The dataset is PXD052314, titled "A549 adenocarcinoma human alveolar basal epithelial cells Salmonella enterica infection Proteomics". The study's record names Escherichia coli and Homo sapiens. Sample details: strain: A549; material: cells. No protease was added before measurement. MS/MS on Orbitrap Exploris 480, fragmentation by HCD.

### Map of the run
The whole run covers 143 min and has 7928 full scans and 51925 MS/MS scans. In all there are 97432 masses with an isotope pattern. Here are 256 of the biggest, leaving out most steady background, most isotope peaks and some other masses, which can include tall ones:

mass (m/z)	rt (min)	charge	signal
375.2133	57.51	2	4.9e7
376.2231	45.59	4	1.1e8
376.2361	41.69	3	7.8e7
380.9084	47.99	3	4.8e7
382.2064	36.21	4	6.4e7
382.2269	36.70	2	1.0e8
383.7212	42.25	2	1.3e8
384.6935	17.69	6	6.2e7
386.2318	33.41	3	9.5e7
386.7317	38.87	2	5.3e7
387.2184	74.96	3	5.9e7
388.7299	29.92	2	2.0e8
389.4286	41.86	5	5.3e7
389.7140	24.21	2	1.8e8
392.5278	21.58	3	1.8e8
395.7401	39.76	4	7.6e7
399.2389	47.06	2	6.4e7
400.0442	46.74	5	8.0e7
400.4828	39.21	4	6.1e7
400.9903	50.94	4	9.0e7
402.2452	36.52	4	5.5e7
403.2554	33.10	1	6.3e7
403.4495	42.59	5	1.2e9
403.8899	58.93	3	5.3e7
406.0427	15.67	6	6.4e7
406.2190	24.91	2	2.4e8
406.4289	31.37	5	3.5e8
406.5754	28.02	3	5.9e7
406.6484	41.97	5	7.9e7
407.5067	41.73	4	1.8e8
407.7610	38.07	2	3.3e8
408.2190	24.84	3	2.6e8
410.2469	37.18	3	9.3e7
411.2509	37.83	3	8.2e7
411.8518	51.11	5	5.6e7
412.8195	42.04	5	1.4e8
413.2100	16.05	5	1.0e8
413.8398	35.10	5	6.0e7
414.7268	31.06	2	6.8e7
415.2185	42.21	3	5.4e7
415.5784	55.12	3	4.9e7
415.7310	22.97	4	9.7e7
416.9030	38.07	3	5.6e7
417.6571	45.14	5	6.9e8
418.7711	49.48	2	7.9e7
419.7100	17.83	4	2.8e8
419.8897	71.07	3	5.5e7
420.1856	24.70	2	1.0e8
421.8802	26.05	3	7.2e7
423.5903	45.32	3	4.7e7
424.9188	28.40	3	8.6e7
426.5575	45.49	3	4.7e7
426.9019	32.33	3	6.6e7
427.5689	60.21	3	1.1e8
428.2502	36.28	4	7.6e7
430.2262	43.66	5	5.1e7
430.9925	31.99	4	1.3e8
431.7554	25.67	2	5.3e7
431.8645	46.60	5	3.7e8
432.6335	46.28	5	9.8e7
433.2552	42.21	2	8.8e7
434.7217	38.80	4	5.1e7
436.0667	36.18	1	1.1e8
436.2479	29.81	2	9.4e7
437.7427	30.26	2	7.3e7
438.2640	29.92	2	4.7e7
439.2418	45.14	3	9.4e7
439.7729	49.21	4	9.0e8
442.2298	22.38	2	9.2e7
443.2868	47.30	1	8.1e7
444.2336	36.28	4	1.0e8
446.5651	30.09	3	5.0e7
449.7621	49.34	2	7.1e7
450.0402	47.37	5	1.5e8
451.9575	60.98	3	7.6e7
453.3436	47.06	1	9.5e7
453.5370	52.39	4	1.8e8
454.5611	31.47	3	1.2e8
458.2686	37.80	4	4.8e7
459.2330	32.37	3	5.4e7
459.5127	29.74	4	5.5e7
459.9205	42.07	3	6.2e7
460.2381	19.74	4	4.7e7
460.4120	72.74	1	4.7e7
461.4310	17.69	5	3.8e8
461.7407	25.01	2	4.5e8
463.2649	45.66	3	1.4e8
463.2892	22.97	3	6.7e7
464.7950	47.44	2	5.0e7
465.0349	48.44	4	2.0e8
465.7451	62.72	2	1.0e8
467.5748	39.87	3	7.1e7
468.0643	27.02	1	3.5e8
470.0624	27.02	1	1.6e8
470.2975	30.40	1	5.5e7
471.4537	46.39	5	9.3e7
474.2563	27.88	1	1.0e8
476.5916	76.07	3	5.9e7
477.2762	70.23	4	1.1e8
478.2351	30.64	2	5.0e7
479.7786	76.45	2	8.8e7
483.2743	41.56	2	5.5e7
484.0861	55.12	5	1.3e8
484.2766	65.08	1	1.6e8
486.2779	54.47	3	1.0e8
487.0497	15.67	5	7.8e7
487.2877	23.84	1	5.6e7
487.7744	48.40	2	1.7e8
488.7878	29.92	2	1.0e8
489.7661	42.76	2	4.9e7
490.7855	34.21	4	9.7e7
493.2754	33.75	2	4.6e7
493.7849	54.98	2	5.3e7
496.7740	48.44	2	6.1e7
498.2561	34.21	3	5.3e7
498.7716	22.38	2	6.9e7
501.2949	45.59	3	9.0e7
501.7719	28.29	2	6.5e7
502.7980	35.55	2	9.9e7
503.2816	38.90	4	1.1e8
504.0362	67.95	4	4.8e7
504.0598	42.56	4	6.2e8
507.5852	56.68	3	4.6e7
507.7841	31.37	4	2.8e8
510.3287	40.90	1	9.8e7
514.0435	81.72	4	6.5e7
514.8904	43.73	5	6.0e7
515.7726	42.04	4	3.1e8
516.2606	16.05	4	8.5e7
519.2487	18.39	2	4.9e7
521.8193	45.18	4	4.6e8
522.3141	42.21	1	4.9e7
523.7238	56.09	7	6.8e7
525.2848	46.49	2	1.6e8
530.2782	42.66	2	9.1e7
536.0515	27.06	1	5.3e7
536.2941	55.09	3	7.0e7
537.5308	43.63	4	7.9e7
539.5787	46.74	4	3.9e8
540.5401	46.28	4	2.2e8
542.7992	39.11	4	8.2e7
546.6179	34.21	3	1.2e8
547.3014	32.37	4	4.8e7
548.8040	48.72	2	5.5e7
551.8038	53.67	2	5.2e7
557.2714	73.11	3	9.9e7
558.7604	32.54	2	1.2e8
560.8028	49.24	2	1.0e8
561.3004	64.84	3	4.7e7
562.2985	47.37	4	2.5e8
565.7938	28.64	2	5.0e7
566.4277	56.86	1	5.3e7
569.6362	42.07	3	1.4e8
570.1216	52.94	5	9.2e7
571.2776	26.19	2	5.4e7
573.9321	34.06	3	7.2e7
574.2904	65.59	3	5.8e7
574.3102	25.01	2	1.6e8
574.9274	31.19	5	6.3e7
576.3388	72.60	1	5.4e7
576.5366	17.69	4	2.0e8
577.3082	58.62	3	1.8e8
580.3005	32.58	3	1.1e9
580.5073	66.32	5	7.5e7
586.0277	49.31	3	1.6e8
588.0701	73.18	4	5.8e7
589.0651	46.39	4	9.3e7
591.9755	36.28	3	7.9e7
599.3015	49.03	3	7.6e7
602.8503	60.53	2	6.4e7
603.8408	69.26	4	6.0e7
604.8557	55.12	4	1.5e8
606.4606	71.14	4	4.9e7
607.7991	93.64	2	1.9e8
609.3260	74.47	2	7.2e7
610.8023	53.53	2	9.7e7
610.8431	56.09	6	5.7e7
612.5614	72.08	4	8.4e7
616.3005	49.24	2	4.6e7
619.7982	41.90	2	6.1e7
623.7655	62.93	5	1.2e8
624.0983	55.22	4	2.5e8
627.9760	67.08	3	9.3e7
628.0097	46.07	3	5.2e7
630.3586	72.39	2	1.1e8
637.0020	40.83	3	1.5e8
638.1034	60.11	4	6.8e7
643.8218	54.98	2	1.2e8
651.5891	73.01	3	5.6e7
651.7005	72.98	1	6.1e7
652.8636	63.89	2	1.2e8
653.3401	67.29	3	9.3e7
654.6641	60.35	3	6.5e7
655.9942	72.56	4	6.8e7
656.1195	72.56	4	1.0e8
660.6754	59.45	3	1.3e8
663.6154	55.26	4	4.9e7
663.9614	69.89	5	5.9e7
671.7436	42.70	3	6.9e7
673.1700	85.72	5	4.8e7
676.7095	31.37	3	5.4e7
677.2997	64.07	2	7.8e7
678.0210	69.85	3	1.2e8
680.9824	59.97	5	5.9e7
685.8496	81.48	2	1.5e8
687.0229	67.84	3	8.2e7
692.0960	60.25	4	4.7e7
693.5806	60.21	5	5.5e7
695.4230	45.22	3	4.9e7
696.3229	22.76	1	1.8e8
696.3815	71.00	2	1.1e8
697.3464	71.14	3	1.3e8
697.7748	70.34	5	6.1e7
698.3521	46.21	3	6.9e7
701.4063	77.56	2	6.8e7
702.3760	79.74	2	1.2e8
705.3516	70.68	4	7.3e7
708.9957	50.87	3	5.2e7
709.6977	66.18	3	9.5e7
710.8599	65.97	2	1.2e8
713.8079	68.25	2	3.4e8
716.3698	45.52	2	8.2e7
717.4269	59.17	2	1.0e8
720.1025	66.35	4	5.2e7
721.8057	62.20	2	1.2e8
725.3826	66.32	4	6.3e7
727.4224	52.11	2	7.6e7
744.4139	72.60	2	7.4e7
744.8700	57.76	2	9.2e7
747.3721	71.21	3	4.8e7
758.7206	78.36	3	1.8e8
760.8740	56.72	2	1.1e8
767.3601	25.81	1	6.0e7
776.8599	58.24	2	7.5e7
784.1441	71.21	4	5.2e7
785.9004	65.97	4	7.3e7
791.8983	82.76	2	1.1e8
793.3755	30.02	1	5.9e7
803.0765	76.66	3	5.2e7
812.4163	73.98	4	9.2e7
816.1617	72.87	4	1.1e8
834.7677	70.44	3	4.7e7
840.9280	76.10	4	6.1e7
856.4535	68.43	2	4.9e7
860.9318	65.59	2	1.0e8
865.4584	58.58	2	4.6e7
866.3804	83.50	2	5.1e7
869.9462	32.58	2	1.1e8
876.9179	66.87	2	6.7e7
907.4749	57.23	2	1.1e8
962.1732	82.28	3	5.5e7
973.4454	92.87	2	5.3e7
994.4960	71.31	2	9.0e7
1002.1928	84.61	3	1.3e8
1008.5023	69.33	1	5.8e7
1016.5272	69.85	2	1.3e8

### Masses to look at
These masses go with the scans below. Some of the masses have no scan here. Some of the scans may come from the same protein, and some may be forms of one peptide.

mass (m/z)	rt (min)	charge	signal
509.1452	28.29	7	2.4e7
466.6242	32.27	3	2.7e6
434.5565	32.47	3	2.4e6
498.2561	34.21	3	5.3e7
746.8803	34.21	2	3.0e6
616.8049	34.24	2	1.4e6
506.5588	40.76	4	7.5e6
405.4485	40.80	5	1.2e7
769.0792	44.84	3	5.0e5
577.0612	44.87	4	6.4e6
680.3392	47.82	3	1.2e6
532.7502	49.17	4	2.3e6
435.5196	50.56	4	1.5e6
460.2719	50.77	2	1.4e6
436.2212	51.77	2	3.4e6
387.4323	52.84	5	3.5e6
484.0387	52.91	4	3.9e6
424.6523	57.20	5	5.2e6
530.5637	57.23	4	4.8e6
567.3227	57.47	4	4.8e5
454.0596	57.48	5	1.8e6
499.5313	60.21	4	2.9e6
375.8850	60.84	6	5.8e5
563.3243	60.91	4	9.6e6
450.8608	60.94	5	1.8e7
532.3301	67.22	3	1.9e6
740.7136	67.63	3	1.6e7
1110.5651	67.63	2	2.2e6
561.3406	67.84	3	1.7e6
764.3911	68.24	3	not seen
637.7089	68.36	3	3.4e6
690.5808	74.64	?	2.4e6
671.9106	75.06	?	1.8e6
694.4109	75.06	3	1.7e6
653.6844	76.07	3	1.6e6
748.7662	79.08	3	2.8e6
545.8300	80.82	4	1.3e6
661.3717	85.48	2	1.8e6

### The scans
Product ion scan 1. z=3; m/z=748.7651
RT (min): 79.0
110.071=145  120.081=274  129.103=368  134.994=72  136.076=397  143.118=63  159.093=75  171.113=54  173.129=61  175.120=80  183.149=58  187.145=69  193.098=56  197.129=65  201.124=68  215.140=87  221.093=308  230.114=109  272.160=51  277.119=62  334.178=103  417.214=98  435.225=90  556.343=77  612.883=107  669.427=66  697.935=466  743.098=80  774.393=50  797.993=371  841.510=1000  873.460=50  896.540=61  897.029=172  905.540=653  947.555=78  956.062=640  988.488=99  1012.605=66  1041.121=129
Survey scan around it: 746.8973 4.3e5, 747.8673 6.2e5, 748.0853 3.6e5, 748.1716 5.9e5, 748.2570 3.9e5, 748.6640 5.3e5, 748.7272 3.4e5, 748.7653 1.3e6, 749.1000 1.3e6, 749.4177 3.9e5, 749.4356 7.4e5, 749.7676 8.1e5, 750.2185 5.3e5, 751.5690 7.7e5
Assignments:
  175.120 y1
  556.343 y11++
  612.883 y12++
  669.427 y13++
  697.935 y14++
  797.993 y16++
  841.510 y17++
  905.540 y18++
  956.062 y19++
  1012.605 y20++
  1041.121 y21++
  221.093 b2
  334.178 b3
  435.225 b4
  896.540 y18-H2O++
  897.029 y18-NH3++
  947.555 y19-NH3++
  417.214 b4-H2O
  193.098 a2
  743.098 prec-NH3+++
  143.118 int. GL-CO
  171.113 int. GL
  173.129 int. TV-CO
  187.145 int. LT-CO
  197.129 int. LT-H2O
  201.124 int. TV
  215.140 int. LT
  230.114 int. TQ
  272.160 int. GLT
  136.076 imm Y
Putative peptide: YGLTQSTVGIIGLGRIGQAIAR (0.99)

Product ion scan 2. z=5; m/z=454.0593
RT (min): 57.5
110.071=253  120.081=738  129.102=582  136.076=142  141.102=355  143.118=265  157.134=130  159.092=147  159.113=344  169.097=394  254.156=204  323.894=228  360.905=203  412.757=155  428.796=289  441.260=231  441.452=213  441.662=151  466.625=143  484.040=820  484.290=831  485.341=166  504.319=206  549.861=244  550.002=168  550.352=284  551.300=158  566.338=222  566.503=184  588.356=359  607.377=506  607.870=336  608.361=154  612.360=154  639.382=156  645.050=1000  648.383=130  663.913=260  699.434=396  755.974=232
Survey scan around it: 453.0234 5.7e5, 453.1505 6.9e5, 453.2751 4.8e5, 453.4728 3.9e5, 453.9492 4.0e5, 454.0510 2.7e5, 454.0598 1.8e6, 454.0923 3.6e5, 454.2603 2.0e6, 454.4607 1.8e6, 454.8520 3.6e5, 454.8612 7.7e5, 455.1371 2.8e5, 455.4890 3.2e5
Assignments:
  428.796 y7++
  485.341 y8++
  323.894 y8+++
  549.861 y9++
  607.377 y10++
  663.913 y11++
  699.434 y12++
  466.625 y12+++
  755.974 y13++
  504.319 y13+++
  550.002 y14+++
  588.356 y15+++
  645.050 y17+++
  441.260 prec-CH4SO^5
  110.071 imm H
Putative peptide: M[+15.9949]SVGIDHLALDEIKKRGIRV (0.99)

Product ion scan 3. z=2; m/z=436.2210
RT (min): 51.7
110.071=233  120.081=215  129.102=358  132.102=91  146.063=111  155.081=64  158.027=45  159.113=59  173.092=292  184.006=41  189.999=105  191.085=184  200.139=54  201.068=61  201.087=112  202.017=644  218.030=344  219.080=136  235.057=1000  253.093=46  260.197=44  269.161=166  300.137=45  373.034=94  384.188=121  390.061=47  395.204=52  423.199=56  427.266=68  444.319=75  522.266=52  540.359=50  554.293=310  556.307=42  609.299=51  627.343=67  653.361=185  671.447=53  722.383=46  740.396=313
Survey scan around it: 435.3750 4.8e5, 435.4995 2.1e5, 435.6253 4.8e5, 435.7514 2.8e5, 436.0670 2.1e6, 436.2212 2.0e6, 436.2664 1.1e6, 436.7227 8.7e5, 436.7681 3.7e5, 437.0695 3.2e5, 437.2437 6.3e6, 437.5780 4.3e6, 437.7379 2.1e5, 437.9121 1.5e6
Assignments:
  132.102 y1
  269.161 y2
  384.188 y3
  554.293 y5
  653.361 y6
  740.396 y7
  219.080 b2
  722.383 y7-H2O
  201.068 b2-H2O
  300.137 b3-H2O
  191.085 a2
  423.199 int. GIDH
  110.071 imm H
Putative peptide: MSVGIDHL (0.99)

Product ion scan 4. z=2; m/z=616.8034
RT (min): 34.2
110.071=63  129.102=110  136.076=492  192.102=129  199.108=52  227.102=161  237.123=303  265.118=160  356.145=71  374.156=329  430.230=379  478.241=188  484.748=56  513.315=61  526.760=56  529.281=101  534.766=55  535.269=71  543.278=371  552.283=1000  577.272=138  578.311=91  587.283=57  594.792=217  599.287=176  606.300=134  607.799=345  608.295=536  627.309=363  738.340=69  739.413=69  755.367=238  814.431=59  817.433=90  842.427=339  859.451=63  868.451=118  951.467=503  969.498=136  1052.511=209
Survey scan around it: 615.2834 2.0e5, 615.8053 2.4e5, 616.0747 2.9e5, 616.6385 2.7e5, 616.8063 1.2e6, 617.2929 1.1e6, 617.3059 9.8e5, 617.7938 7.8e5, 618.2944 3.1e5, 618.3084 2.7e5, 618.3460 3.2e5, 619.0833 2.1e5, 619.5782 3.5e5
Assignments:
  374.156 y3
  627.309 y5
  755.367 y6
  484.748 y8++
  535.269 y9++
  265.118 b2
  478.241 b4
  606.300 b5
  859.451 b7
  430.230 b7++
  543.278 b9++
  356.145 y3-H2O
  738.340 y6-NH3
  951.467 y8-NH3
  1052.511 y9-NH3
  526.760 y9-NH3++
  842.427 b7-NH3
  534.766 b9-NH3++
  237.123 a2
  607.799 prec-H2O++
  608.295 prec-NH3++
  199.108 int. PE-CO
  227.102 int. PE
  136.076 imm Y
Putative peptide: YTGRQPRPEE (0.99)

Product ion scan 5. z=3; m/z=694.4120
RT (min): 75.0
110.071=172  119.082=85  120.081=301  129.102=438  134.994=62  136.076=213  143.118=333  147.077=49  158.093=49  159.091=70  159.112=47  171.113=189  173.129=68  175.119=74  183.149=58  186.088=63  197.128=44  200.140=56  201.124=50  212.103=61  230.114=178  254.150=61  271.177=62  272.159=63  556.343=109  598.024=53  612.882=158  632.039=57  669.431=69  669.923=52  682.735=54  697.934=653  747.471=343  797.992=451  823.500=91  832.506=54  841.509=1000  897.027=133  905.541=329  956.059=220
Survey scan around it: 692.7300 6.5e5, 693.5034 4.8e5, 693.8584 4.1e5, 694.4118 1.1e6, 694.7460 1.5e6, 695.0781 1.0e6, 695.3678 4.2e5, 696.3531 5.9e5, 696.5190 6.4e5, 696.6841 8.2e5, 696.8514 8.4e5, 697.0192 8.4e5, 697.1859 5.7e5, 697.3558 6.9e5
Against scan 1, this peptide measures about 163.06 Da lighter. Shared peaks include that scan's y11++, y12++, y13++, y14++, y16++, y17++, y18++ and y19++. Moved by the same mass: that scan's b3 to 171.113 (b2 here), b4 to 272.159 (b3 here).
Assignments:
  175.119 y1
  556.343 y11++
  612.882 y12++
  669.431 y13++
  697.934 y14++
  747.471 y15++
  797.992 y16++
  841.509 y17++
  905.541 y18++
  956.059 y19++
  171.113 b2
  272.159 b3
  158.093 y1-NH3
  832.506 y17-H2O++
  897.027 y18-NH3++
  254.150 b3-H2O
  143.118 a2
  173.129 int. TV-CO
  186.088 int. GQ
  201.124 int. TV
  212.103 int. TQ-H2O
  230.114 int. TQ
Putative peptide: GLTQSTVGIIGLGRIGQAIAR (0.99)

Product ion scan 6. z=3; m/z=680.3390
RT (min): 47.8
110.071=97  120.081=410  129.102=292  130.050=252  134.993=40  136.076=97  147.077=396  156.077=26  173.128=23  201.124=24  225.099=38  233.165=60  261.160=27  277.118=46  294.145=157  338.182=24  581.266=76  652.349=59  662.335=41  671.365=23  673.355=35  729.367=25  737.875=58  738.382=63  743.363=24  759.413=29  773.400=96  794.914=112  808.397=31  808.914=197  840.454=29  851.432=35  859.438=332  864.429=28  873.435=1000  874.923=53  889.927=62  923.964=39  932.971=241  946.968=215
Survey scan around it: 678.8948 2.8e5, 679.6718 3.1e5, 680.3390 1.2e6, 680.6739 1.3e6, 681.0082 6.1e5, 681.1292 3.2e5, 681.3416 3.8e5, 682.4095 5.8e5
Assignments:
  147.077 y1
  294.145 y2
  729.367 y12++
  808.397 y14++
  889.927 y15++
  261.160 b2
  673.355 b11++
  737.875 b12++
  773.400 b13++
  808.914 b14++
  873.435 b15++
  946.968 b16++
  130.050 y1-NH3
  277.118 y2-NH3
  864.429 b15-H2O++
  233.165 a2
  120.081 imm F
  136.076 imm Y
  738.382 b12++ isotope
Putative peptide: FLYTGRQPRPEEAAEFQ (0.99)

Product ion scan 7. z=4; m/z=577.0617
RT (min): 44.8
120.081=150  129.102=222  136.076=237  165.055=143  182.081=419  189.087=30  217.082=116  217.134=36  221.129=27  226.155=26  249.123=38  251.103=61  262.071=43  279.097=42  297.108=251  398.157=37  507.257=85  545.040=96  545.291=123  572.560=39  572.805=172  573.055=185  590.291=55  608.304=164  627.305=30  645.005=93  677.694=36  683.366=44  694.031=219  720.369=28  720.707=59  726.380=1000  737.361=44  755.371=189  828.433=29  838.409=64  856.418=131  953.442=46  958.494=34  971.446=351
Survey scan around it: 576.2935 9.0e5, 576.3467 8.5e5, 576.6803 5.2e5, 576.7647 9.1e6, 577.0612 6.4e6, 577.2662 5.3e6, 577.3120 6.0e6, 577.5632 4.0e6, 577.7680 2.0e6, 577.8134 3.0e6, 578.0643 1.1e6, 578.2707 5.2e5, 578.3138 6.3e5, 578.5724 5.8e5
Assignments:
  627.305 y5
  755.371 y6
  645.005 y16+++
  694.031 y17+++
  726.380 y18+++
  545.040 y18++++
  226.155 b2
  737.361 y6-H2O
  958.494 y16-NH3++
  572.560 prec-H2O++++
  572.805 prec-NH3++++
  120.081 imm F
  136.076 imm Y
  545.291 y18++++ isotope
  573.055 prec-NH3++++ isotope
Putative peptide: KPFGVQRFLYTGRQPRPEE (0.85)

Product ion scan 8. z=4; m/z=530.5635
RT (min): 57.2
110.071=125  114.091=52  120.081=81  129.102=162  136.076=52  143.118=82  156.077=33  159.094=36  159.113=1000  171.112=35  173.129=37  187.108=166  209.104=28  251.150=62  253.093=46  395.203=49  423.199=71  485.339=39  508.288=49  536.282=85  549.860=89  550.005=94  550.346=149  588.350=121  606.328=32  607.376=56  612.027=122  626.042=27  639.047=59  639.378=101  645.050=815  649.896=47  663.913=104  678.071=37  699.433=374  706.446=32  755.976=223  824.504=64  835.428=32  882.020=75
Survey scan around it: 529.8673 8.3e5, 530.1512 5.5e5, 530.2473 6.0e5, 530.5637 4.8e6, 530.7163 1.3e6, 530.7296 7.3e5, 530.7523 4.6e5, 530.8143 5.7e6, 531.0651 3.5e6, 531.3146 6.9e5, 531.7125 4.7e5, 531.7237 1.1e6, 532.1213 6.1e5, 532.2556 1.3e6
Compared with scan 2, this peptide measures about 147.04 Da lighter. Shared peaks include that scan's y9++, y10++, y11++, y12++, y13++, y14+++, y15+++ and y17+++.
Assignments:
  485.339 y8++
  549.860 y9++
  607.376 y10++
  663.913 y11++
  699.433 y12++
  755.976 y13++
  824.504 y14++
  550.005 y14+++
  882.020 y15++
  588.350 y15+++
  626.042 y16+++
  645.050 y17+++
  678.071 y18+++
  187.108 b2
  159.113 a2
  143.118 int. GI-CO
  171.112 int. GI
  251.150 int. HL
  253.093 int. DH
  423.199 int. GIDH
  110.071 imm H
Putative peptide: SVGIDHLALDEIKKRGIRV (0.99)

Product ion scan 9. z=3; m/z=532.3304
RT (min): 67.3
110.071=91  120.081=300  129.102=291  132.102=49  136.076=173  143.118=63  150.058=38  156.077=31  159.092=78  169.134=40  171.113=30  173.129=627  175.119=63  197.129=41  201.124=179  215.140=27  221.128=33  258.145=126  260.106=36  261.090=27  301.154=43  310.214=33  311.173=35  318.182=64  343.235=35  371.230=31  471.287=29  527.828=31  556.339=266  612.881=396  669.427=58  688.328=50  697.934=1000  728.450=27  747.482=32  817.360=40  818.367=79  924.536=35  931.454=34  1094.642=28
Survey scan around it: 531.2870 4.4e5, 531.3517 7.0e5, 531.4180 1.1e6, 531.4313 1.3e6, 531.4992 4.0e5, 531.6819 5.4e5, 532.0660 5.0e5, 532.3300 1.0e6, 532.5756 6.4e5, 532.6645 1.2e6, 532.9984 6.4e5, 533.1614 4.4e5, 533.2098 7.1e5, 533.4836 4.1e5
Compared with scan 5, this peptide measures about 486.24 Da lighter. Recurring here: that scan's y1, y11++, y12++, y13++ and y14++.
Assignments:
  175.119 y1
  471.287 y9++
  527.828 y10++
  556.339 y11++
  612.881 y12++
  669.427 y13++
  697.934 y14++
  201.124 b2
  258.145 b3
  371.230 b4
  924.536 y9-NH3
  1094.642 y11-NH3
  173.129 a2
  343.235 a4
  143.118 int. GI-CO
  171.113 int. GI
Putative peptide: TVGIIGLGRIGQAIAR (0.99)

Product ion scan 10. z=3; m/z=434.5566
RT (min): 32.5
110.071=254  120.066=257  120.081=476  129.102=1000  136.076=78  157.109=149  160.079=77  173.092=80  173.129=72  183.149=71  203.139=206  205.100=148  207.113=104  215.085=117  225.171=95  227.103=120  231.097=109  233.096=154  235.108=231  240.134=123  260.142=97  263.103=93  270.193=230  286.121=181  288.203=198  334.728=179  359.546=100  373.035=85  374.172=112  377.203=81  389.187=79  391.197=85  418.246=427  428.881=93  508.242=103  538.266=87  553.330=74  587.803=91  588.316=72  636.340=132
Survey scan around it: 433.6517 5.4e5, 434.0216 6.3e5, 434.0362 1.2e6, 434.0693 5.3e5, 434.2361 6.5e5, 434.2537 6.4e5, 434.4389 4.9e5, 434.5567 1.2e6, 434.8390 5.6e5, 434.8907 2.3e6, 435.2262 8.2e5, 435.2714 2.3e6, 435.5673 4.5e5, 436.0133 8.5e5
Assignments:
  120.066 y1
  377.203 y3
  508.242 y4
  636.340 y5
  391.197 b3
  538.266 b4
  231.097 y2-H2O
  227.103 b2-NH3
  374.172 b3-NH3
  428.881 prec-NH3+++
  389.187 int. MKE
  120.081 imm F
Putative peptide: KDFFQKMKET (0.99)

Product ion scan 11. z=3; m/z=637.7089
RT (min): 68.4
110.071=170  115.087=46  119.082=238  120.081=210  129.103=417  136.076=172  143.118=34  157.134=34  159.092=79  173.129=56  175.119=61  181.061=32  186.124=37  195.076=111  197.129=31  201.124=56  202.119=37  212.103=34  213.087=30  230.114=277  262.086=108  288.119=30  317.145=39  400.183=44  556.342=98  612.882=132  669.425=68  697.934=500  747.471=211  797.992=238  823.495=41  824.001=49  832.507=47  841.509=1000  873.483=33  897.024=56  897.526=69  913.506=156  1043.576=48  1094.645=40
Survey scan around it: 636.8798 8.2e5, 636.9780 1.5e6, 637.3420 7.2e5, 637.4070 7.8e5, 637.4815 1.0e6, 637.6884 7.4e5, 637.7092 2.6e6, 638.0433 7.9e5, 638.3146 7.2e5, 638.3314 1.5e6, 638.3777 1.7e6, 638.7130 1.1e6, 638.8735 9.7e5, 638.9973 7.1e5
Compared with scan 5, this peptide measures about 170.11 Da lighter. Shared peaks include scan 5's y1, y11++, y12++, y13++, y14++, y15++, y16++ and y17++.
Assignments:
  175.119 y1
  556.342 y11++
  612.882 y12++
  669.425 y13++
  697.934 y14++
  747.471 y15++
  797.992 y16++
  841.509 y17++
  230.114 b2
  317.145 b3
  1094.645 y11-NH3
  832.507 y17-H2O++
  897.024 y18-NH3++
  212.103 b2-H2O
  213.087 b2-NH3
  400.183 b4-H2O
  202.119 a2
  173.129 int. TV-CO
  201.124 int. TV
  897.526 y18-NH3++ isotope
Putative peptide: TQSTVGIIGLGRIGQAIAR (0.90)

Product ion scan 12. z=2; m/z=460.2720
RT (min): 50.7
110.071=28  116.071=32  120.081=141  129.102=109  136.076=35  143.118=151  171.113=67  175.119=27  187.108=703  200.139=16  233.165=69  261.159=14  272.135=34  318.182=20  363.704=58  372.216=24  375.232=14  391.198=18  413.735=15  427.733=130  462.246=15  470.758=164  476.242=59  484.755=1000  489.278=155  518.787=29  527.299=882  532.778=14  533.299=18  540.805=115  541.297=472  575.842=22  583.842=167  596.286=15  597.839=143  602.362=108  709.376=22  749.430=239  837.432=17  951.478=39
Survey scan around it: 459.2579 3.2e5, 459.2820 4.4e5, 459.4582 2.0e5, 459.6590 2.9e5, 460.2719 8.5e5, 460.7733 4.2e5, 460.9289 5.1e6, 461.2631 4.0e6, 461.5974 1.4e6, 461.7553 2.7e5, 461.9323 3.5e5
Assignments:
  175.119 y1
  375.232 y3
  489.278 y4
  602.362 y5
  749.430 y6
  171.113 b2
  318.182 b3
  527.299 b5-H2O
  143.118 a2
  120.081 imm F
Putative peptide: AVFINISR (0.99)

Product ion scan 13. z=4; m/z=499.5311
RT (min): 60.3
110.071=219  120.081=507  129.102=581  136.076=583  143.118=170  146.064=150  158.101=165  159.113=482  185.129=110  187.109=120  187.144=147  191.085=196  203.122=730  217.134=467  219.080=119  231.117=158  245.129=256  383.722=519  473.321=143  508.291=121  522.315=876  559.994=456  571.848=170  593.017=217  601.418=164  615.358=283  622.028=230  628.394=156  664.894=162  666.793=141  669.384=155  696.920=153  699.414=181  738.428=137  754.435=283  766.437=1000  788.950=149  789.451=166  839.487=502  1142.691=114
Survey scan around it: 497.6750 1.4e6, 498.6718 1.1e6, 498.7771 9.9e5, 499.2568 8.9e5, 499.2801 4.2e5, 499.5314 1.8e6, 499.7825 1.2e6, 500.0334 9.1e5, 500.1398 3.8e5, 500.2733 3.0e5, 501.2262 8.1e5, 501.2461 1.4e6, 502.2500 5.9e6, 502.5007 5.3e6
Assignments:
  473.321 y4
  601.418 y5
  1142.691 y10
  571.848 y10++
  628.394 y11++
  696.920 y12++
  754.435 y13++
  839.487 y15++
  559.994 y15+++
  593.017 y16+++
  622.028 y17+++
  219.080 b2
  191.085 a2
  110.071 imm H
Putative peptide: MSVGIDHLALDEIKKRGI (0.99)

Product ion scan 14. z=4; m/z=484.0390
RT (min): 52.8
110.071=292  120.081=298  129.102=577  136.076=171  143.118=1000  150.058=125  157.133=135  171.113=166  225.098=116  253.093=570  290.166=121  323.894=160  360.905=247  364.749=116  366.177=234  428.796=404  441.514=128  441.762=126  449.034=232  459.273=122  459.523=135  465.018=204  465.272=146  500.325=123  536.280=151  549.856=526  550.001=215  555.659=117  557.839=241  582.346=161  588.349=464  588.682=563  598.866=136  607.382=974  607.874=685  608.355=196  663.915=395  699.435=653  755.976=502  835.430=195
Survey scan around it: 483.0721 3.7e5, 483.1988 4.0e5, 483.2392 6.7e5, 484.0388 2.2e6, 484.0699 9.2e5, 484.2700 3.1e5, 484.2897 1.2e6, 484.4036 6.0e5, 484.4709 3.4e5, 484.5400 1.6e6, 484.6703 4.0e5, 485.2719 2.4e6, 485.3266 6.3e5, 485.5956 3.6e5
Relative to scan 8, this peptide measures about 186.10 Da lighter. Shared peaks include scan 8's y9++, y11++, y12++, y13++, y14+++ and y15+++.
Assignments:
  364.749 y6++
  428.796 y7++
  323.894 y8+++
  549.856 y9++
  663.915 y11++
  699.435 y12++
  755.976 y13++
  550.001 y14+++
  588.349 y15+++
  441.514 y15++++
  171.113 b2
  536.280 b5
  835.430 b8
  598.866 y10-NH3++
  143.118 a2
  225.098 int. DH-CO
  253.093 int. DH
  366.177 int. IDH
  110.071 imm H
  441.762 y15++++ isotope
  588.682 y15+++ isotope
Putative peptide: GIDHLALDEIKKRGIRV (0.99)

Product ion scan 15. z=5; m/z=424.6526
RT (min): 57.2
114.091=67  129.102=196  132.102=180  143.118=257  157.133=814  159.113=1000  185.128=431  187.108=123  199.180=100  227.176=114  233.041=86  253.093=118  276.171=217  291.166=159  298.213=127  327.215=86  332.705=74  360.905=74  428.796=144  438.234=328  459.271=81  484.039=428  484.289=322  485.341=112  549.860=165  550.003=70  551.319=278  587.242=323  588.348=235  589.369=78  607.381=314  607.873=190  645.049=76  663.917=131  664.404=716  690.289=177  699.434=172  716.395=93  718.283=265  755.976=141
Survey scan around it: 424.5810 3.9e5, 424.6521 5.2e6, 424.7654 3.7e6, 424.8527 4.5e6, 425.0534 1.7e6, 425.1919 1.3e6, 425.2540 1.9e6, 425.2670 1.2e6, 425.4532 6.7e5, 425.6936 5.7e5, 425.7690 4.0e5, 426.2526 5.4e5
The same neutral mass as scan 8, at another charge and at about the same time. The peaks in common include that scan's y8++, y9++, y11++, y12++, y13++, y14+++, y15+++ and y17+++.
Assignments:
  428.796 y7++
  485.341 y8++
  549.860 y9++
  663.917 y11++
  699.434 y12++
  755.976 y13++
  550.003 y14+++
  588.348 y15+++
  645.049 y17+++
  187.108 b2
  159.113 a2
  298.213 int. LAL
  327.215 int. RGI
Putative peptide: SVGIDHLALDEIKKRGIRV (0.99)

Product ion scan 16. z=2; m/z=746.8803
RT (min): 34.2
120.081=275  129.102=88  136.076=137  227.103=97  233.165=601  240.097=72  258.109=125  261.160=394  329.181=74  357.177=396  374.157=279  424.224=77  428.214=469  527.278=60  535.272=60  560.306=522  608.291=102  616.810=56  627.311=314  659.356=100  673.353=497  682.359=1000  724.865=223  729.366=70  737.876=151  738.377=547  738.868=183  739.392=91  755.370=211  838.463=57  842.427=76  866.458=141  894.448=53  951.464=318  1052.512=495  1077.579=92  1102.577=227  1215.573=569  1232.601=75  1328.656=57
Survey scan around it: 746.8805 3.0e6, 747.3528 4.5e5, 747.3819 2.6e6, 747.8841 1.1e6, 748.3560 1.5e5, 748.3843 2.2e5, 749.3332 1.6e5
Against scan 4, the neutral mass is about 260.15 Da heavier. The peaks in common include that scan's y3, y5, y6 and y9++. Shifted by that mass, divided by the ion's charge: scan 4's b5 to 866.458 (b7 here), b7++ to 560.306 (b9++ here), b9++ to 673.353 (b11++ here).
Assignments:
  374.157 y3
  627.311 y5
  755.370 y6
  535.272 y9++
  1232.601 y10
  616.810 y10++
  261.160 b2
  424.224 b3
  866.458 b7
  560.306 b9++
  673.353 b11++
  894.448 y7-NH3
  951.464 y8-NH3
  1052.512 y9-NH3
  1215.573 y10-NH3
  608.291 y10-NH3++
  1102.577 b9-NH3
  233.165 a2
  838.463 a7
  737.876 prec-H2O++
  738.377 prec-NH3++
  227.103 int. PE
  120.081 imm F
  136.076 imm Y
Putative peptide: FLYTGRQPRPEE (0.99)

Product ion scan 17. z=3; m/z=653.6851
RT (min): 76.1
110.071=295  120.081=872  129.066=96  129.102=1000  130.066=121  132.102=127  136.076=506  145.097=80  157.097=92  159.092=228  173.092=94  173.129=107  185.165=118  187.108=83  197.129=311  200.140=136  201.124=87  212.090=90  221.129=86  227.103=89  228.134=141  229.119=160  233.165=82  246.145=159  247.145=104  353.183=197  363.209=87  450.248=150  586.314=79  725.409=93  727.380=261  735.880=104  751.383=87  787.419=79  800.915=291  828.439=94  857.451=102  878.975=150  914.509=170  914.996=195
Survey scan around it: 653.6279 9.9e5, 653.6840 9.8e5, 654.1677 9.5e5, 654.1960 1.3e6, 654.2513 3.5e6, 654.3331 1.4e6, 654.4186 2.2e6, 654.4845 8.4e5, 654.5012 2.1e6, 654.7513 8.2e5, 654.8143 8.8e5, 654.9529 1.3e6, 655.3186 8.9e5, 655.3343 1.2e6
Assignments:
  132.102 y1
  246.145 y2
  727.380 b12++
  800.915 b13++
  857.451 b14++
  228.134 y2-H2O
  229.119 y2-NH3
  227.103 b2-NH3
  120.081 imm F
Putative peptide: KDFFQKMKETAVFINI (0.90)

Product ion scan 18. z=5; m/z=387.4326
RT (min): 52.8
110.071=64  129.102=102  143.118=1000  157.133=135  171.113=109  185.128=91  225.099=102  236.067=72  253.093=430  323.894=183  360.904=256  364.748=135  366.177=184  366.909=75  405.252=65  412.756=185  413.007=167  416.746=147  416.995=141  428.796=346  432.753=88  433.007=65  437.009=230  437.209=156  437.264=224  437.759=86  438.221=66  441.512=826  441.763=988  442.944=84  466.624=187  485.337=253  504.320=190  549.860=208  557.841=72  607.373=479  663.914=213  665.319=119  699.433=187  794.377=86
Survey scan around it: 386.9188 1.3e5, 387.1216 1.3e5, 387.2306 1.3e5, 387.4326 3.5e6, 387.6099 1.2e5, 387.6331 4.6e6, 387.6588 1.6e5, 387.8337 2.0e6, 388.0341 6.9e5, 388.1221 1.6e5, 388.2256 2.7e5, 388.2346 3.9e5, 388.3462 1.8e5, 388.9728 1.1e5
The same neutral mass as scan 14, in a different charge state and at about the same time. Shared peaks include that scan's b2, y6++, y7++, y8+++, y9++, y11++ and y12++.
Assignments:
  364.748 y6++
  428.796 y7++
  485.337 y8++
  323.894 y8+++
  549.860 y9++
  366.909 y9+++
  607.373 y10++
  405.252 y10+++
  663.914 y11++
  442.944 y11+++
  699.433 y12++
  466.624 y12+++
  504.320 y13+++
  171.113 b2
  143.118 a2
  157.133 int. LA-CO
  185.128 int. LA
  225.099 int. DH-CO
  253.093 int. DH
  366.177 int. IDH
  110.071 imm H
Putative peptide: GIDHLALDEIKKRGIRV (0.99)

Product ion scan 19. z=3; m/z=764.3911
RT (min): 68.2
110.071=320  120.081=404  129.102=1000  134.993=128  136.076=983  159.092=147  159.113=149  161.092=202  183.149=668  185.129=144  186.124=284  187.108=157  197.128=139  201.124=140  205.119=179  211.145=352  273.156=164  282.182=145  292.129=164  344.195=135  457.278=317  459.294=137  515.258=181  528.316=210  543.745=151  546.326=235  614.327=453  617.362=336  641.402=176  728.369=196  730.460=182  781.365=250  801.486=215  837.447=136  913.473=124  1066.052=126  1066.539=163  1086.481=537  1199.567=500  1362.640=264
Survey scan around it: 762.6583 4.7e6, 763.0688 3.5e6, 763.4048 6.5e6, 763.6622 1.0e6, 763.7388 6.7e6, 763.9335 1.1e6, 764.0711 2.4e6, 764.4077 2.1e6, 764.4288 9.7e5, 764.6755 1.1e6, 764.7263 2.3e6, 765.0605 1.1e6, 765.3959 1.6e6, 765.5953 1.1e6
Assignments:
  161.092 y2
  459.294 y5
  546.326 y6
  617.362 y7
  801.486 y9
  515.258 b5
  614.327 b6
  728.369 b7
  1086.481 b10
  543.745 b10++
  1199.567 b11
  1362.640 b12
  781.365 b14++
  1066.052 b20++
  528.316 y6-H2O
  185.129 int. AL
  186.124 int. GK
  273.156 int. SGK
  292.129 int. YQ
  344.195 int. ASGK
  136.076 imm Y
Putative peptide: SRGDVVNQDDLYQALASGKIAA (0.99)

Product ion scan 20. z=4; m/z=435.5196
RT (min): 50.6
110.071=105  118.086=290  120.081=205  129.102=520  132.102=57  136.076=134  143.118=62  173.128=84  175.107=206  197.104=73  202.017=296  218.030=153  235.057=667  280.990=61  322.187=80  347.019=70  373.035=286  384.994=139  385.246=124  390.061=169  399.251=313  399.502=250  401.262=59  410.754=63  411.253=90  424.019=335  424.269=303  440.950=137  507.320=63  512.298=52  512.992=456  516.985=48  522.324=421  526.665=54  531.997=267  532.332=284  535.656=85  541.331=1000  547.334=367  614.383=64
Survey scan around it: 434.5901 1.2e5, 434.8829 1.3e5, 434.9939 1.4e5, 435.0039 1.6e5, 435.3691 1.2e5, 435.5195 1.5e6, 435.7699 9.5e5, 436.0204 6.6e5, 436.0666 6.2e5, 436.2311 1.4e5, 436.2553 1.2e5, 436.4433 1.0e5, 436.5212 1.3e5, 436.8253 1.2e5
Assignments:
  118.086 y1
  175.107 y2
  547.334 y5
  522.324 y9++
  614.383 y11++
  512.298 b5
  440.950 b12+++
  541.331 b15+++
  197.104 b2-NH3
  120.081 imm F
Putative peptide: GRIGQAIARRLKPFGV (0.90)

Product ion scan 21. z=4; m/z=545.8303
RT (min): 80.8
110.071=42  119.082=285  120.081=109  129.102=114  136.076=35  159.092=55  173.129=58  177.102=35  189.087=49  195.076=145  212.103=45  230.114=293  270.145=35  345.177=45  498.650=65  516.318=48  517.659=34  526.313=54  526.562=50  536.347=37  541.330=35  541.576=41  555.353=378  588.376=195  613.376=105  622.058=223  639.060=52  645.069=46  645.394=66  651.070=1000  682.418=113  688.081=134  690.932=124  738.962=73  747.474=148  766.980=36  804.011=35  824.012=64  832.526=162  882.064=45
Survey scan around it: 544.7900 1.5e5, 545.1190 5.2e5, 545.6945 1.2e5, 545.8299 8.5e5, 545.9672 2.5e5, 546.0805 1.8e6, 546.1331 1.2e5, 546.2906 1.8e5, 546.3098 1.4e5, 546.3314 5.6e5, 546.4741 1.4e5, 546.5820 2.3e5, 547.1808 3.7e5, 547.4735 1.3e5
Against scan 11, this peptide measures about 269.19 Da heavier. The peaks in common include that scan's b2. Moved by the same mass, divided by the ion's charge: scan 11's y11++ to 690.932 (y13++ here), y12++ to 747.474 (y14++ here), y13++ to 804.011 (y15++ here), y14++ to 832.526 (y16++ here), y15++ to 882.064 (y17++ here).
Assignments:
  690.932 y13++
  747.474 y14++
  498.650 y14+++
  804.011 y15++
  536.347 y15+++
  832.526 y16++
  555.353 y16+++
  882.064 y17++
  588.376 y17+++
  622.058 y18+++
  651.070 y19+++
  230.114 b2
  682.418 y13-NH3++
  738.962 y14-NH3++
  824.012 y16-NH3++
  212.103 b2-H2O
  541.330 prec-H2O++++
  541.576 prec-NH3++++
  189.087 int. ST
  345.177 int. STVG
Putative peptide: TQSTVGIIGLGRIGQAIARRL (0.90)

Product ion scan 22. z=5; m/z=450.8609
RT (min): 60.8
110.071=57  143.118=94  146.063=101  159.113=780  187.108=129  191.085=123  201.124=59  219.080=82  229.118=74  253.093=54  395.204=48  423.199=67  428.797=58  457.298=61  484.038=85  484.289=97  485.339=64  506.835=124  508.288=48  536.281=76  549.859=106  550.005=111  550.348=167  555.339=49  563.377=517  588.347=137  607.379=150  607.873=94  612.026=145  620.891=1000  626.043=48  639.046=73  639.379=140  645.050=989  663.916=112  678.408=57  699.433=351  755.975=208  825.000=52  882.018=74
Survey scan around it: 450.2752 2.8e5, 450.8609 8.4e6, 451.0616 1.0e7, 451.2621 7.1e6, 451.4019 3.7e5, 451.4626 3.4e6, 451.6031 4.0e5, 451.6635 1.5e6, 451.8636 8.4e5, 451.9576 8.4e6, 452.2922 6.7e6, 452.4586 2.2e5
Against scan 2, this peptide measures about 15.99 Da lighter. The peaks in common include scan 2's y8++, y9++, y11++, y12++, y13++, y14+++, y15+++ and y17+++.
Assignments:
  428.797 y7++
  485.339 y8++
  549.859 y9++
  663.916 y11++
  699.433 y12++
  755.975 y13++
  550.005 y14+++
  882.018 y15++
  588.347 y15+++
  626.043 y16+++
  645.050 y17+++
  219.080 b2
  191.085 a2
  423.199 int. GIDH
  110.071 imm H
Putative peptide: MSVGIDHLALDEIKKRGIRV (0.99)

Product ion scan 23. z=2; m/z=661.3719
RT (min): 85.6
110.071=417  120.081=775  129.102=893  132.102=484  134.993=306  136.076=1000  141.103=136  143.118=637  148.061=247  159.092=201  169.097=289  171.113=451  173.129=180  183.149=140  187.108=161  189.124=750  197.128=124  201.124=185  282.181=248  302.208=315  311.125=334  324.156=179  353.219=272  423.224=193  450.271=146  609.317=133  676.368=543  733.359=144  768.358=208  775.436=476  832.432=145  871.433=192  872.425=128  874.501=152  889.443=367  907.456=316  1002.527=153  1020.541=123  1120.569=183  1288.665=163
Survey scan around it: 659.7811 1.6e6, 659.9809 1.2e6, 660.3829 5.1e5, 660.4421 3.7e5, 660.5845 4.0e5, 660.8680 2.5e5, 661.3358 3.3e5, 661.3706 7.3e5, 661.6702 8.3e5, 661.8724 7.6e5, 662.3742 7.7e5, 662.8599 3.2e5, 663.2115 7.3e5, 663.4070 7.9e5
Assignments:
  132.102 y1
  189.124 y2
  302.208 y3
  907.456 b9
  1020.541 b10
  171.113 y2-H2O
  733.359 b7-H2O
  889.443 b9-H2O
  1002.527 b10-H2O
  136.076 imm Y
Putative peptide: YGLTQSTVGIIGL (0.90)
Probable co-eluting peptide: PALAPPEVVMDPALAAQYE/3 at m/z 661.34, with y1 148.061, b2 169.097, b3 282.181, y2 311.125, b4 353.219, b5 450.271, b7 676.368, b8 775.436, b9 874.501, b11 1120.569, b13 1288.665

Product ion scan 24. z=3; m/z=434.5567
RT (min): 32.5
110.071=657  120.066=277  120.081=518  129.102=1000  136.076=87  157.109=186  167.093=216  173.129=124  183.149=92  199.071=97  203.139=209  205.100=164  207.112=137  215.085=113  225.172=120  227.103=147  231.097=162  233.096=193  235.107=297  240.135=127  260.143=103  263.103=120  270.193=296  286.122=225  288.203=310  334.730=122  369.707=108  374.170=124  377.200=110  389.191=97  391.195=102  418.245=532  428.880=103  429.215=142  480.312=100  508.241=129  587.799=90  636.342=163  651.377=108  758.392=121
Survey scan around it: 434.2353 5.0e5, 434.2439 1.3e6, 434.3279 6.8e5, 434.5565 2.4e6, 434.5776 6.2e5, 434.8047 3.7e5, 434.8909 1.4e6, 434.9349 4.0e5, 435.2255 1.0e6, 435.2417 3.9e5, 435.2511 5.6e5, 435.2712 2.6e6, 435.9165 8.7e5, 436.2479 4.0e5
The same precursor as scan 10 and at about the same time. Shared peaks include that scan's b3, y1, y3, y4 and y5.
Assignments:
  120.066 y1
  377.200 y3
  508.241 y4
  636.342 y5
  391.195 b3
  231.097 y2-H2O
  227.103 b2-NH3
  374.170 b3-NH3
  428.880 prec-NH3+++
  120.081 imm F
  429.215 prec-NH3+++ isotope
Putative peptide: KDFFQKMKET (0.99)

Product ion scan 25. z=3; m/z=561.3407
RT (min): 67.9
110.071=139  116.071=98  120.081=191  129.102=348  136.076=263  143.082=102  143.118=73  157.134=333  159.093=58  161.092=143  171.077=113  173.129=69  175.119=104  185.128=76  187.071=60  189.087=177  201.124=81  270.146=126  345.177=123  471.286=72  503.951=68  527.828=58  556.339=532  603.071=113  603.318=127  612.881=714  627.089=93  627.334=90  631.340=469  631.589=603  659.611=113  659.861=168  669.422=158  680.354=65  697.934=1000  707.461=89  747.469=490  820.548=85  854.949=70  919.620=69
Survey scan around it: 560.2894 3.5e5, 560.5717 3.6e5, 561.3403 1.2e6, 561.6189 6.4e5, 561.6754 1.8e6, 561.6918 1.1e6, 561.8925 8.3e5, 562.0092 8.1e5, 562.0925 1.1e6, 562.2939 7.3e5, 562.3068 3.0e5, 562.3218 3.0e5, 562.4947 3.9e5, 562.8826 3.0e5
Against scan 9, the neutral mass is about 87.03 Da heavier. Recurring here: scan 9's y1, y9++, y10++, y11++, y12++, y13++ and y14++. Shifted by that mass: that scan's b3 to 345.177 (b4 here).
Assignments:
  175.119 y1
  471.286 y9++
  527.828 y10++
  556.339 y11++
  612.881 y12++
  669.422 y13++
  697.934 y14++
  747.469 y15++
  189.087 b2
  345.177 b4
  171.077 b2-H2O
  270.146 b3-H2O
  161.092 a2
  157.134 int. AI-CO
  173.129 int. TV-CO
  185.128 int. AI
  201.124 int. TV
Putative peptide: STVGIIGLGRIGQAIAR (0.99)

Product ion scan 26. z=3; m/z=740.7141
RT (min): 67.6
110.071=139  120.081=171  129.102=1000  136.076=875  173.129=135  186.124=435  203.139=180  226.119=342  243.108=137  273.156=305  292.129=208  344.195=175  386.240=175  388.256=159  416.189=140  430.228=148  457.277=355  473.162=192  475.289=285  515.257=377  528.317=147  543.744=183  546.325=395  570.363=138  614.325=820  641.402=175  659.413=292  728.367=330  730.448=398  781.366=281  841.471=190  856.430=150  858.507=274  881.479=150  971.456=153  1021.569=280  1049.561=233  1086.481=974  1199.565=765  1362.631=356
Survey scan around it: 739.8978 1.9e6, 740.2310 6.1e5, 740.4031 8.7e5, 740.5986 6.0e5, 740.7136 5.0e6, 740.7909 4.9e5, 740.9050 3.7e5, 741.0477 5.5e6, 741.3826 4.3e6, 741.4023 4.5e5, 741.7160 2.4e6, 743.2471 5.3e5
Against scan 19, the neutral mass is about 71.03 Da lighter. The peaks in common include that scan's b5, b6, b7, b10, b10++, b11, b12 and b14++. Shifted by that mass: that scan's y5 to 388.256 (y4 here), y6 to 475.289 (y5 here), y7 to 546.325 (y6 here), y9 to 730.448 (y8 here).
Assignments:
  203.139 y2
  388.256 y4
  475.289 y5
  546.325 y6
  659.413 y7
  730.448 y8
  858.507 y9
  1021.569 y10
  416.189 b4
  515.257 b5
  614.325 b6
  728.367 b7
  856.430 b8
  971.456 b9
  1086.481 b10
  543.744 b10++
  1199.565 b11
  1362.631 b12
  781.366 b14++
  457.277 y5-H2O
  528.317 y6-H2O
  641.402 y7-H2O
  841.471 y9-NH3
  186.124 int. GK
  243.108 int. NQ
  273.156 int. SGK
  292.129 int. YQ
  344.195 int. ASGK
  386.240 int. SGKI
  473.162 int. NQDD
  136.076 imm Y
Putative peptide: SRGDVVNQDDLYQALASGKIA (0.99)

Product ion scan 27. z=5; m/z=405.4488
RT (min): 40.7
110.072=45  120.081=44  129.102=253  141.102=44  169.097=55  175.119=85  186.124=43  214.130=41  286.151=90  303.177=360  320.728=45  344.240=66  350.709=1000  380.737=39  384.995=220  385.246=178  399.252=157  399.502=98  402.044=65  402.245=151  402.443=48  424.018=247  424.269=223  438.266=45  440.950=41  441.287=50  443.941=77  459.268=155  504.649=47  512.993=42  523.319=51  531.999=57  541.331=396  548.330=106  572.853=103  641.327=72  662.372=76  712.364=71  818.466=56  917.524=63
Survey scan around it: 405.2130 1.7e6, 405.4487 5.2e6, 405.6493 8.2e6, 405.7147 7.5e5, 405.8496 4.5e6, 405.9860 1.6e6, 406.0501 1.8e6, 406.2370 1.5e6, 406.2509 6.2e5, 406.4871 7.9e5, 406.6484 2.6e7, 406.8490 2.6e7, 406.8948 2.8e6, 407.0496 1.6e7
Against scan 20, this peptide measures about 284.16 Da heavier. Recurring here: scan 20's b12+++ and b15+++. Shifted by that mass: that scan's y1 to 402.245 (y3 here), y2 to 459.268 (y4 here).
Assignments:
  175.119 y1
  303.177 y2
  402.245 y3
  459.268 y4
  504.649 y13+++
  214.130 b2
  440.950 b12+++
  541.331 b15+++
  286.151 y2-NH3
  402.044 prec-NH3^5
  120.081 imm F
  441.287 b12+++ isotope
Putative peptide: GRIGQAIARRLKPFGVQR (0.90)

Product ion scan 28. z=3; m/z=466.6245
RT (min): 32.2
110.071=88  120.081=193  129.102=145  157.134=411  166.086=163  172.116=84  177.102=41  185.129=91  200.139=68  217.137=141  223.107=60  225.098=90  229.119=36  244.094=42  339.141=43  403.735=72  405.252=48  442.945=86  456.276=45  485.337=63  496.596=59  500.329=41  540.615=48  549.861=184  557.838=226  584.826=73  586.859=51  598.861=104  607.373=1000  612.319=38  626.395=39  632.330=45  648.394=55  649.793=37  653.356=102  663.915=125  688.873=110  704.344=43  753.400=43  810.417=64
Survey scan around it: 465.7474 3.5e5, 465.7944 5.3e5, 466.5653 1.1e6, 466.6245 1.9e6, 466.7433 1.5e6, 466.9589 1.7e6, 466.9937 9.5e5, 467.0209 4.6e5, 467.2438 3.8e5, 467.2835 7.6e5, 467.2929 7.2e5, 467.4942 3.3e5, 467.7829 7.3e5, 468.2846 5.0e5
Compared with scan 18, this peptide measures about 535.27 Da lighter. Recurring here: scan 18's y8++, y9++, y10++, y10+++, y11++ and y11+++.
Assignments:
  485.337 y8++
  549.861 y9++
  607.373 y10++
  405.252 y10+++
  663.915 y11++
  442.945 y11+++
  185.129 b2
  598.861 y10-NH3++
  653.356 b6-NH3
  157.134 a2
  229.119 int. LD
Putative peptide: ALDEIKKRGIRV (0.90)

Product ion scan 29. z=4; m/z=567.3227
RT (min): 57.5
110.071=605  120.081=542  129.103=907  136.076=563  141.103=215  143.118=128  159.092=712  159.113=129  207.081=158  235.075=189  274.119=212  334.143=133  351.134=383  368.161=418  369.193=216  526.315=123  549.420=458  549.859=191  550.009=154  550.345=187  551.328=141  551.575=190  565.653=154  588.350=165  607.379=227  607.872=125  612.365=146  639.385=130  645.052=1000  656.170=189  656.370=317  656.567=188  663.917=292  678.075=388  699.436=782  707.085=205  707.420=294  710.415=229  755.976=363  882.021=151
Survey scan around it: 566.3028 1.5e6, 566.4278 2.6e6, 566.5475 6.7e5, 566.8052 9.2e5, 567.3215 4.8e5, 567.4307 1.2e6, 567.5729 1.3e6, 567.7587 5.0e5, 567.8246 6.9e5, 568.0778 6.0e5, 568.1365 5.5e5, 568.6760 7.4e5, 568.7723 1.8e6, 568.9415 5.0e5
The same neutral mass as scan 2, in a different charge state and at about the same time. Shared peaks include that scan's y9++, y10++, y11++, y12++, y13++, y14+++, y15+++ and y17+++.
Assignments:
  549.859 y9++
  607.379 y10++
  663.917 y11++
  699.436 y12++
  755.976 y13++
  550.009 y14+++
  882.021 y15++
  588.350 y15+++
  645.052 y17+++
  678.075 y18+++
  707.085 y19+++
  235.075 b2
  334.143 b3
  207.081 a2
  551.328 prec-CH4SO++++
  110.071 imm H
  550.345 y14+++ isotope
  551.575 prec-CH4SO++++ isotope
  707.420 y19+++ isotope
Putative peptide: M[+15.9949]SVGIDHLALDEIKKRGIRV (0.99)

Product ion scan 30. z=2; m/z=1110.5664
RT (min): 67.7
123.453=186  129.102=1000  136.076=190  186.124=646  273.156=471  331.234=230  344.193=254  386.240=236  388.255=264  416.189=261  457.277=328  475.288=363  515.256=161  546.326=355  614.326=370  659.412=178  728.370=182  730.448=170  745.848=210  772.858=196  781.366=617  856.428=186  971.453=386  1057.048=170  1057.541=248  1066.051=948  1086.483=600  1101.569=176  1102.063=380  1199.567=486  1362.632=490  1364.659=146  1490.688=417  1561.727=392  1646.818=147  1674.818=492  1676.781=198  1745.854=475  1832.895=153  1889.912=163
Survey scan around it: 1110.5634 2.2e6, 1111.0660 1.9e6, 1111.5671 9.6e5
The same neutral mass as scan 26, at another charge and at about the same time. Shared peaks include that scan's b11, b12, b14++, y4, y5, y6, y7 and y8.
Assignments:
  331.234 y3
  388.255 y4
  475.288 y5
  546.326 y6
  659.412 y7
  730.448 y8
  416.189 b4
  515.256 b5
  614.326 b6
  728.370 b7
  856.428 b8
  971.453 b9
  1086.483 b10
  1199.567 b11
  1362.632 b12
  1490.688 b13
  745.848 b13++
  1561.727 b14
  781.366 b14++
  1674.818 b15
  1745.854 b16
  1832.895 b17
  1889.912 b18
  1066.051 b20++
  457.277 y5-H2O
  772.858 b14-NH3++
  1057.048 b20-H2O++
  1057.541 b20-NH3++
  1646.818 a15
  1101.569 prec-H2O++
  1102.063 prec-NH3++
  186.124 int. GK
  273.156 int. SGK
  344.193 int. ASGK
  386.240 int. SGKI
  136.076 imm Y
Putative peptide: SRGDVVNQDDLYQALASGKIA (0.99)

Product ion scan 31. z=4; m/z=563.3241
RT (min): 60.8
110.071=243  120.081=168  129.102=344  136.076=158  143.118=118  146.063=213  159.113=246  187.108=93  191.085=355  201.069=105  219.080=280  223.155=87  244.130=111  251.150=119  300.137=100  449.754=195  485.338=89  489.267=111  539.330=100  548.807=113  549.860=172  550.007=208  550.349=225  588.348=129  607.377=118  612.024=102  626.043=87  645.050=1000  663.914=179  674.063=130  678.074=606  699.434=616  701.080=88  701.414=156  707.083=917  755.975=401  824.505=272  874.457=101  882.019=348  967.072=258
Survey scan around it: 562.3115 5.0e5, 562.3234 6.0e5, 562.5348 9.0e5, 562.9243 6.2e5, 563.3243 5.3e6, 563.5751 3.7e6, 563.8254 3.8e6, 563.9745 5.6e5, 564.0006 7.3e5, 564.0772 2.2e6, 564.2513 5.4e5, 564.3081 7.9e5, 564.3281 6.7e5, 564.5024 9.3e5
The same neutral mass as scan 22, in a different charge state and at about the same time. Recurring here: scan 22's y11++, y12++, y13++, y14+++, y15++, y15+++, y16+++ and y17+++.
Assignments:
  485.338 y8++
  549.860 y9++
  607.377 y10++
  663.914 y11++
  699.434 y12++
  755.975 y13++
  824.505 y14++
  550.007 y14+++
  882.019 y15++
  588.348 y15+++
  626.043 y16+++
  967.072 y17++
  645.050 y17+++
  678.074 y18+++
  707.083 y19+++
  219.080 b2
  201.069 b2-H2O
  300.137 b3-H2O
  191.085 a2
  159.113 int. SV-CO
  187.108 int. SV
  223.155 int. HL-CO
  244.130 int. SVG
  251.150 int. HL
  110.071 imm H
Putative peptide: MSVGIDHLALDEIKKRGIRV (0.99)

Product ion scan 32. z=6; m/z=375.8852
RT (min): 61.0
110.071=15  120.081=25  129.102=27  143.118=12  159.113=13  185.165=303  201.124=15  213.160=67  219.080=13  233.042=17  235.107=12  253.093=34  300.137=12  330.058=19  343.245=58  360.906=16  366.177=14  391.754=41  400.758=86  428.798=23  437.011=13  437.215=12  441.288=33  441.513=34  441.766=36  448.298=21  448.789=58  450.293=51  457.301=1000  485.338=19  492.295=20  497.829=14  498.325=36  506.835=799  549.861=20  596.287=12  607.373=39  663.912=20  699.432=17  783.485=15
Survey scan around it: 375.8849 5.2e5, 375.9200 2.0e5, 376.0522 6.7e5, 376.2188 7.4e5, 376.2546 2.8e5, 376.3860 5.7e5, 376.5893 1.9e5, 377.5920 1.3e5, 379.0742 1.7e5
The same neutral mass as scan 31, at another charge and at about the same time. The peaks in common include that scan's b2, y8++, y9++, y10++, y11++ and y12++.
Assignments:
  428.798 y7++
  485.338 y8++
  549.861 y9++
  607.373 y10++
  663.912 y11++
  699.432 y12++
  219.080 b2
  300.137 b3-H2O
  110.071 imm H
Putative peptide: MSVGIDHLALDEIKKRGIRV (0.90)

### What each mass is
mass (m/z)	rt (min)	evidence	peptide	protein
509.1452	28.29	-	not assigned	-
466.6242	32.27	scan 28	ALDEIKKRGIRV	GRHPR
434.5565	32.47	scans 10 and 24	KDFFQKMKET	GRHPR
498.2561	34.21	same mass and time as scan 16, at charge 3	FLYTGRQPRPEE	GRHPR
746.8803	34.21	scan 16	FLYTGRQPRPEE	GRHPR
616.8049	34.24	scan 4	YTGRQPRPEE	GRHPR
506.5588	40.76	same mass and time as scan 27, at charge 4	GRIGQAIARRLKPFGVQR	GRHPR
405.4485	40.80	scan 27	GRIGQAIARRLKPFGVQR	GRHPR
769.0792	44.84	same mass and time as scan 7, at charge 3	KPFGVQRFLYTGRQPRPEE	GRHPR
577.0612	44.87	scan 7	KPFGVQRFLYTGRQPRPEE	GRHPR
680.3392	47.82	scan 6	FLYTGRQPRPEEAAEFQ	GRHPR
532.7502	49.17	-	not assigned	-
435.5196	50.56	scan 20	GRIGQAIARRLKPFGV	GRHPR
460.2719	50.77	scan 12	AVFINISR	GRHPR
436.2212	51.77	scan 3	MSVGIDHL	GRHPR
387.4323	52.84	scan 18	GIDHLALDEIKKRGIRV	GRHPR
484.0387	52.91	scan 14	GIDHLALDEIKKRGIRV	GRHPR
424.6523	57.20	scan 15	SVGIDHLALDEIKKRGIRV	GRHPR
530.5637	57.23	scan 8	SVGIDHLALDEIKKRGIRV	GRHPR
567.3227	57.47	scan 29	M[+15.9949]SVGIDHLALDEIKKRGIRV	GRHPR
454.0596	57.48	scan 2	M[+15.9949]SVGIDHLALDEIKKRGIRV	GRHPR
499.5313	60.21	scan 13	MSVGIDHLALDEIKKRGI	GRHPR
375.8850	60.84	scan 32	MSVGIDHLALDEIKKRGIRV	GRHPR
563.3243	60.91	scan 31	MSVGIDHLALDEIKKRGIRV	GRHPR
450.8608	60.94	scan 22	MSVGIDHLALDEIKKRGIRV	GRHPR
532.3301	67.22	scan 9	TVGIIGLGRIGQAIAR	GRHPR
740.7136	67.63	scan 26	SRGDVVNQDDLYQALASGKIA	GRHPR
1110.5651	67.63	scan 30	SRGDVVNQDDLYQALASGKIA	GRHPR
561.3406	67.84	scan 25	STVGIIGLGRIGQAIAR	GRHPR
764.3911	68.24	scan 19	SRGDVVNQDDLYQALASGKIAA	GRHPR
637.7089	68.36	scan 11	TQSTVGIIGLGRIGQAIAR	GRHPR
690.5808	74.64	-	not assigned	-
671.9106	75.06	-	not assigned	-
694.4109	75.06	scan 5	GLTQSTVGIIGLGRIGQAIAR	GRHPR
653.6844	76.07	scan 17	KDFFQKMKETAVFINI	GRHPR
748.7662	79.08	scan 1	YGLTQSTVGIIGLGRIGQAIAR	GRHPR
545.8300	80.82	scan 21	TQSTVGIIGLGRIGQAIARRL	GRHPR
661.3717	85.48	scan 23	YGLTQSTVGIIGL	GRHPR

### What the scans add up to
- Scans 1, 2, 3, 4, 5, 6, 7, 8, 9, 10, 11, 12, 13, 14, 15, 16, 17, 18, 19, 20, 21, 22, 23, 24, 25, 26, 27, 28, 29, 30, 31 and 32: 24 peptides of Glyoxylate reductase/hydroxypyruvate reductase (GRHPR, Q9UBQ7). These scans cover residues 81-100, 149-196 and 228-265 of its 328 residues.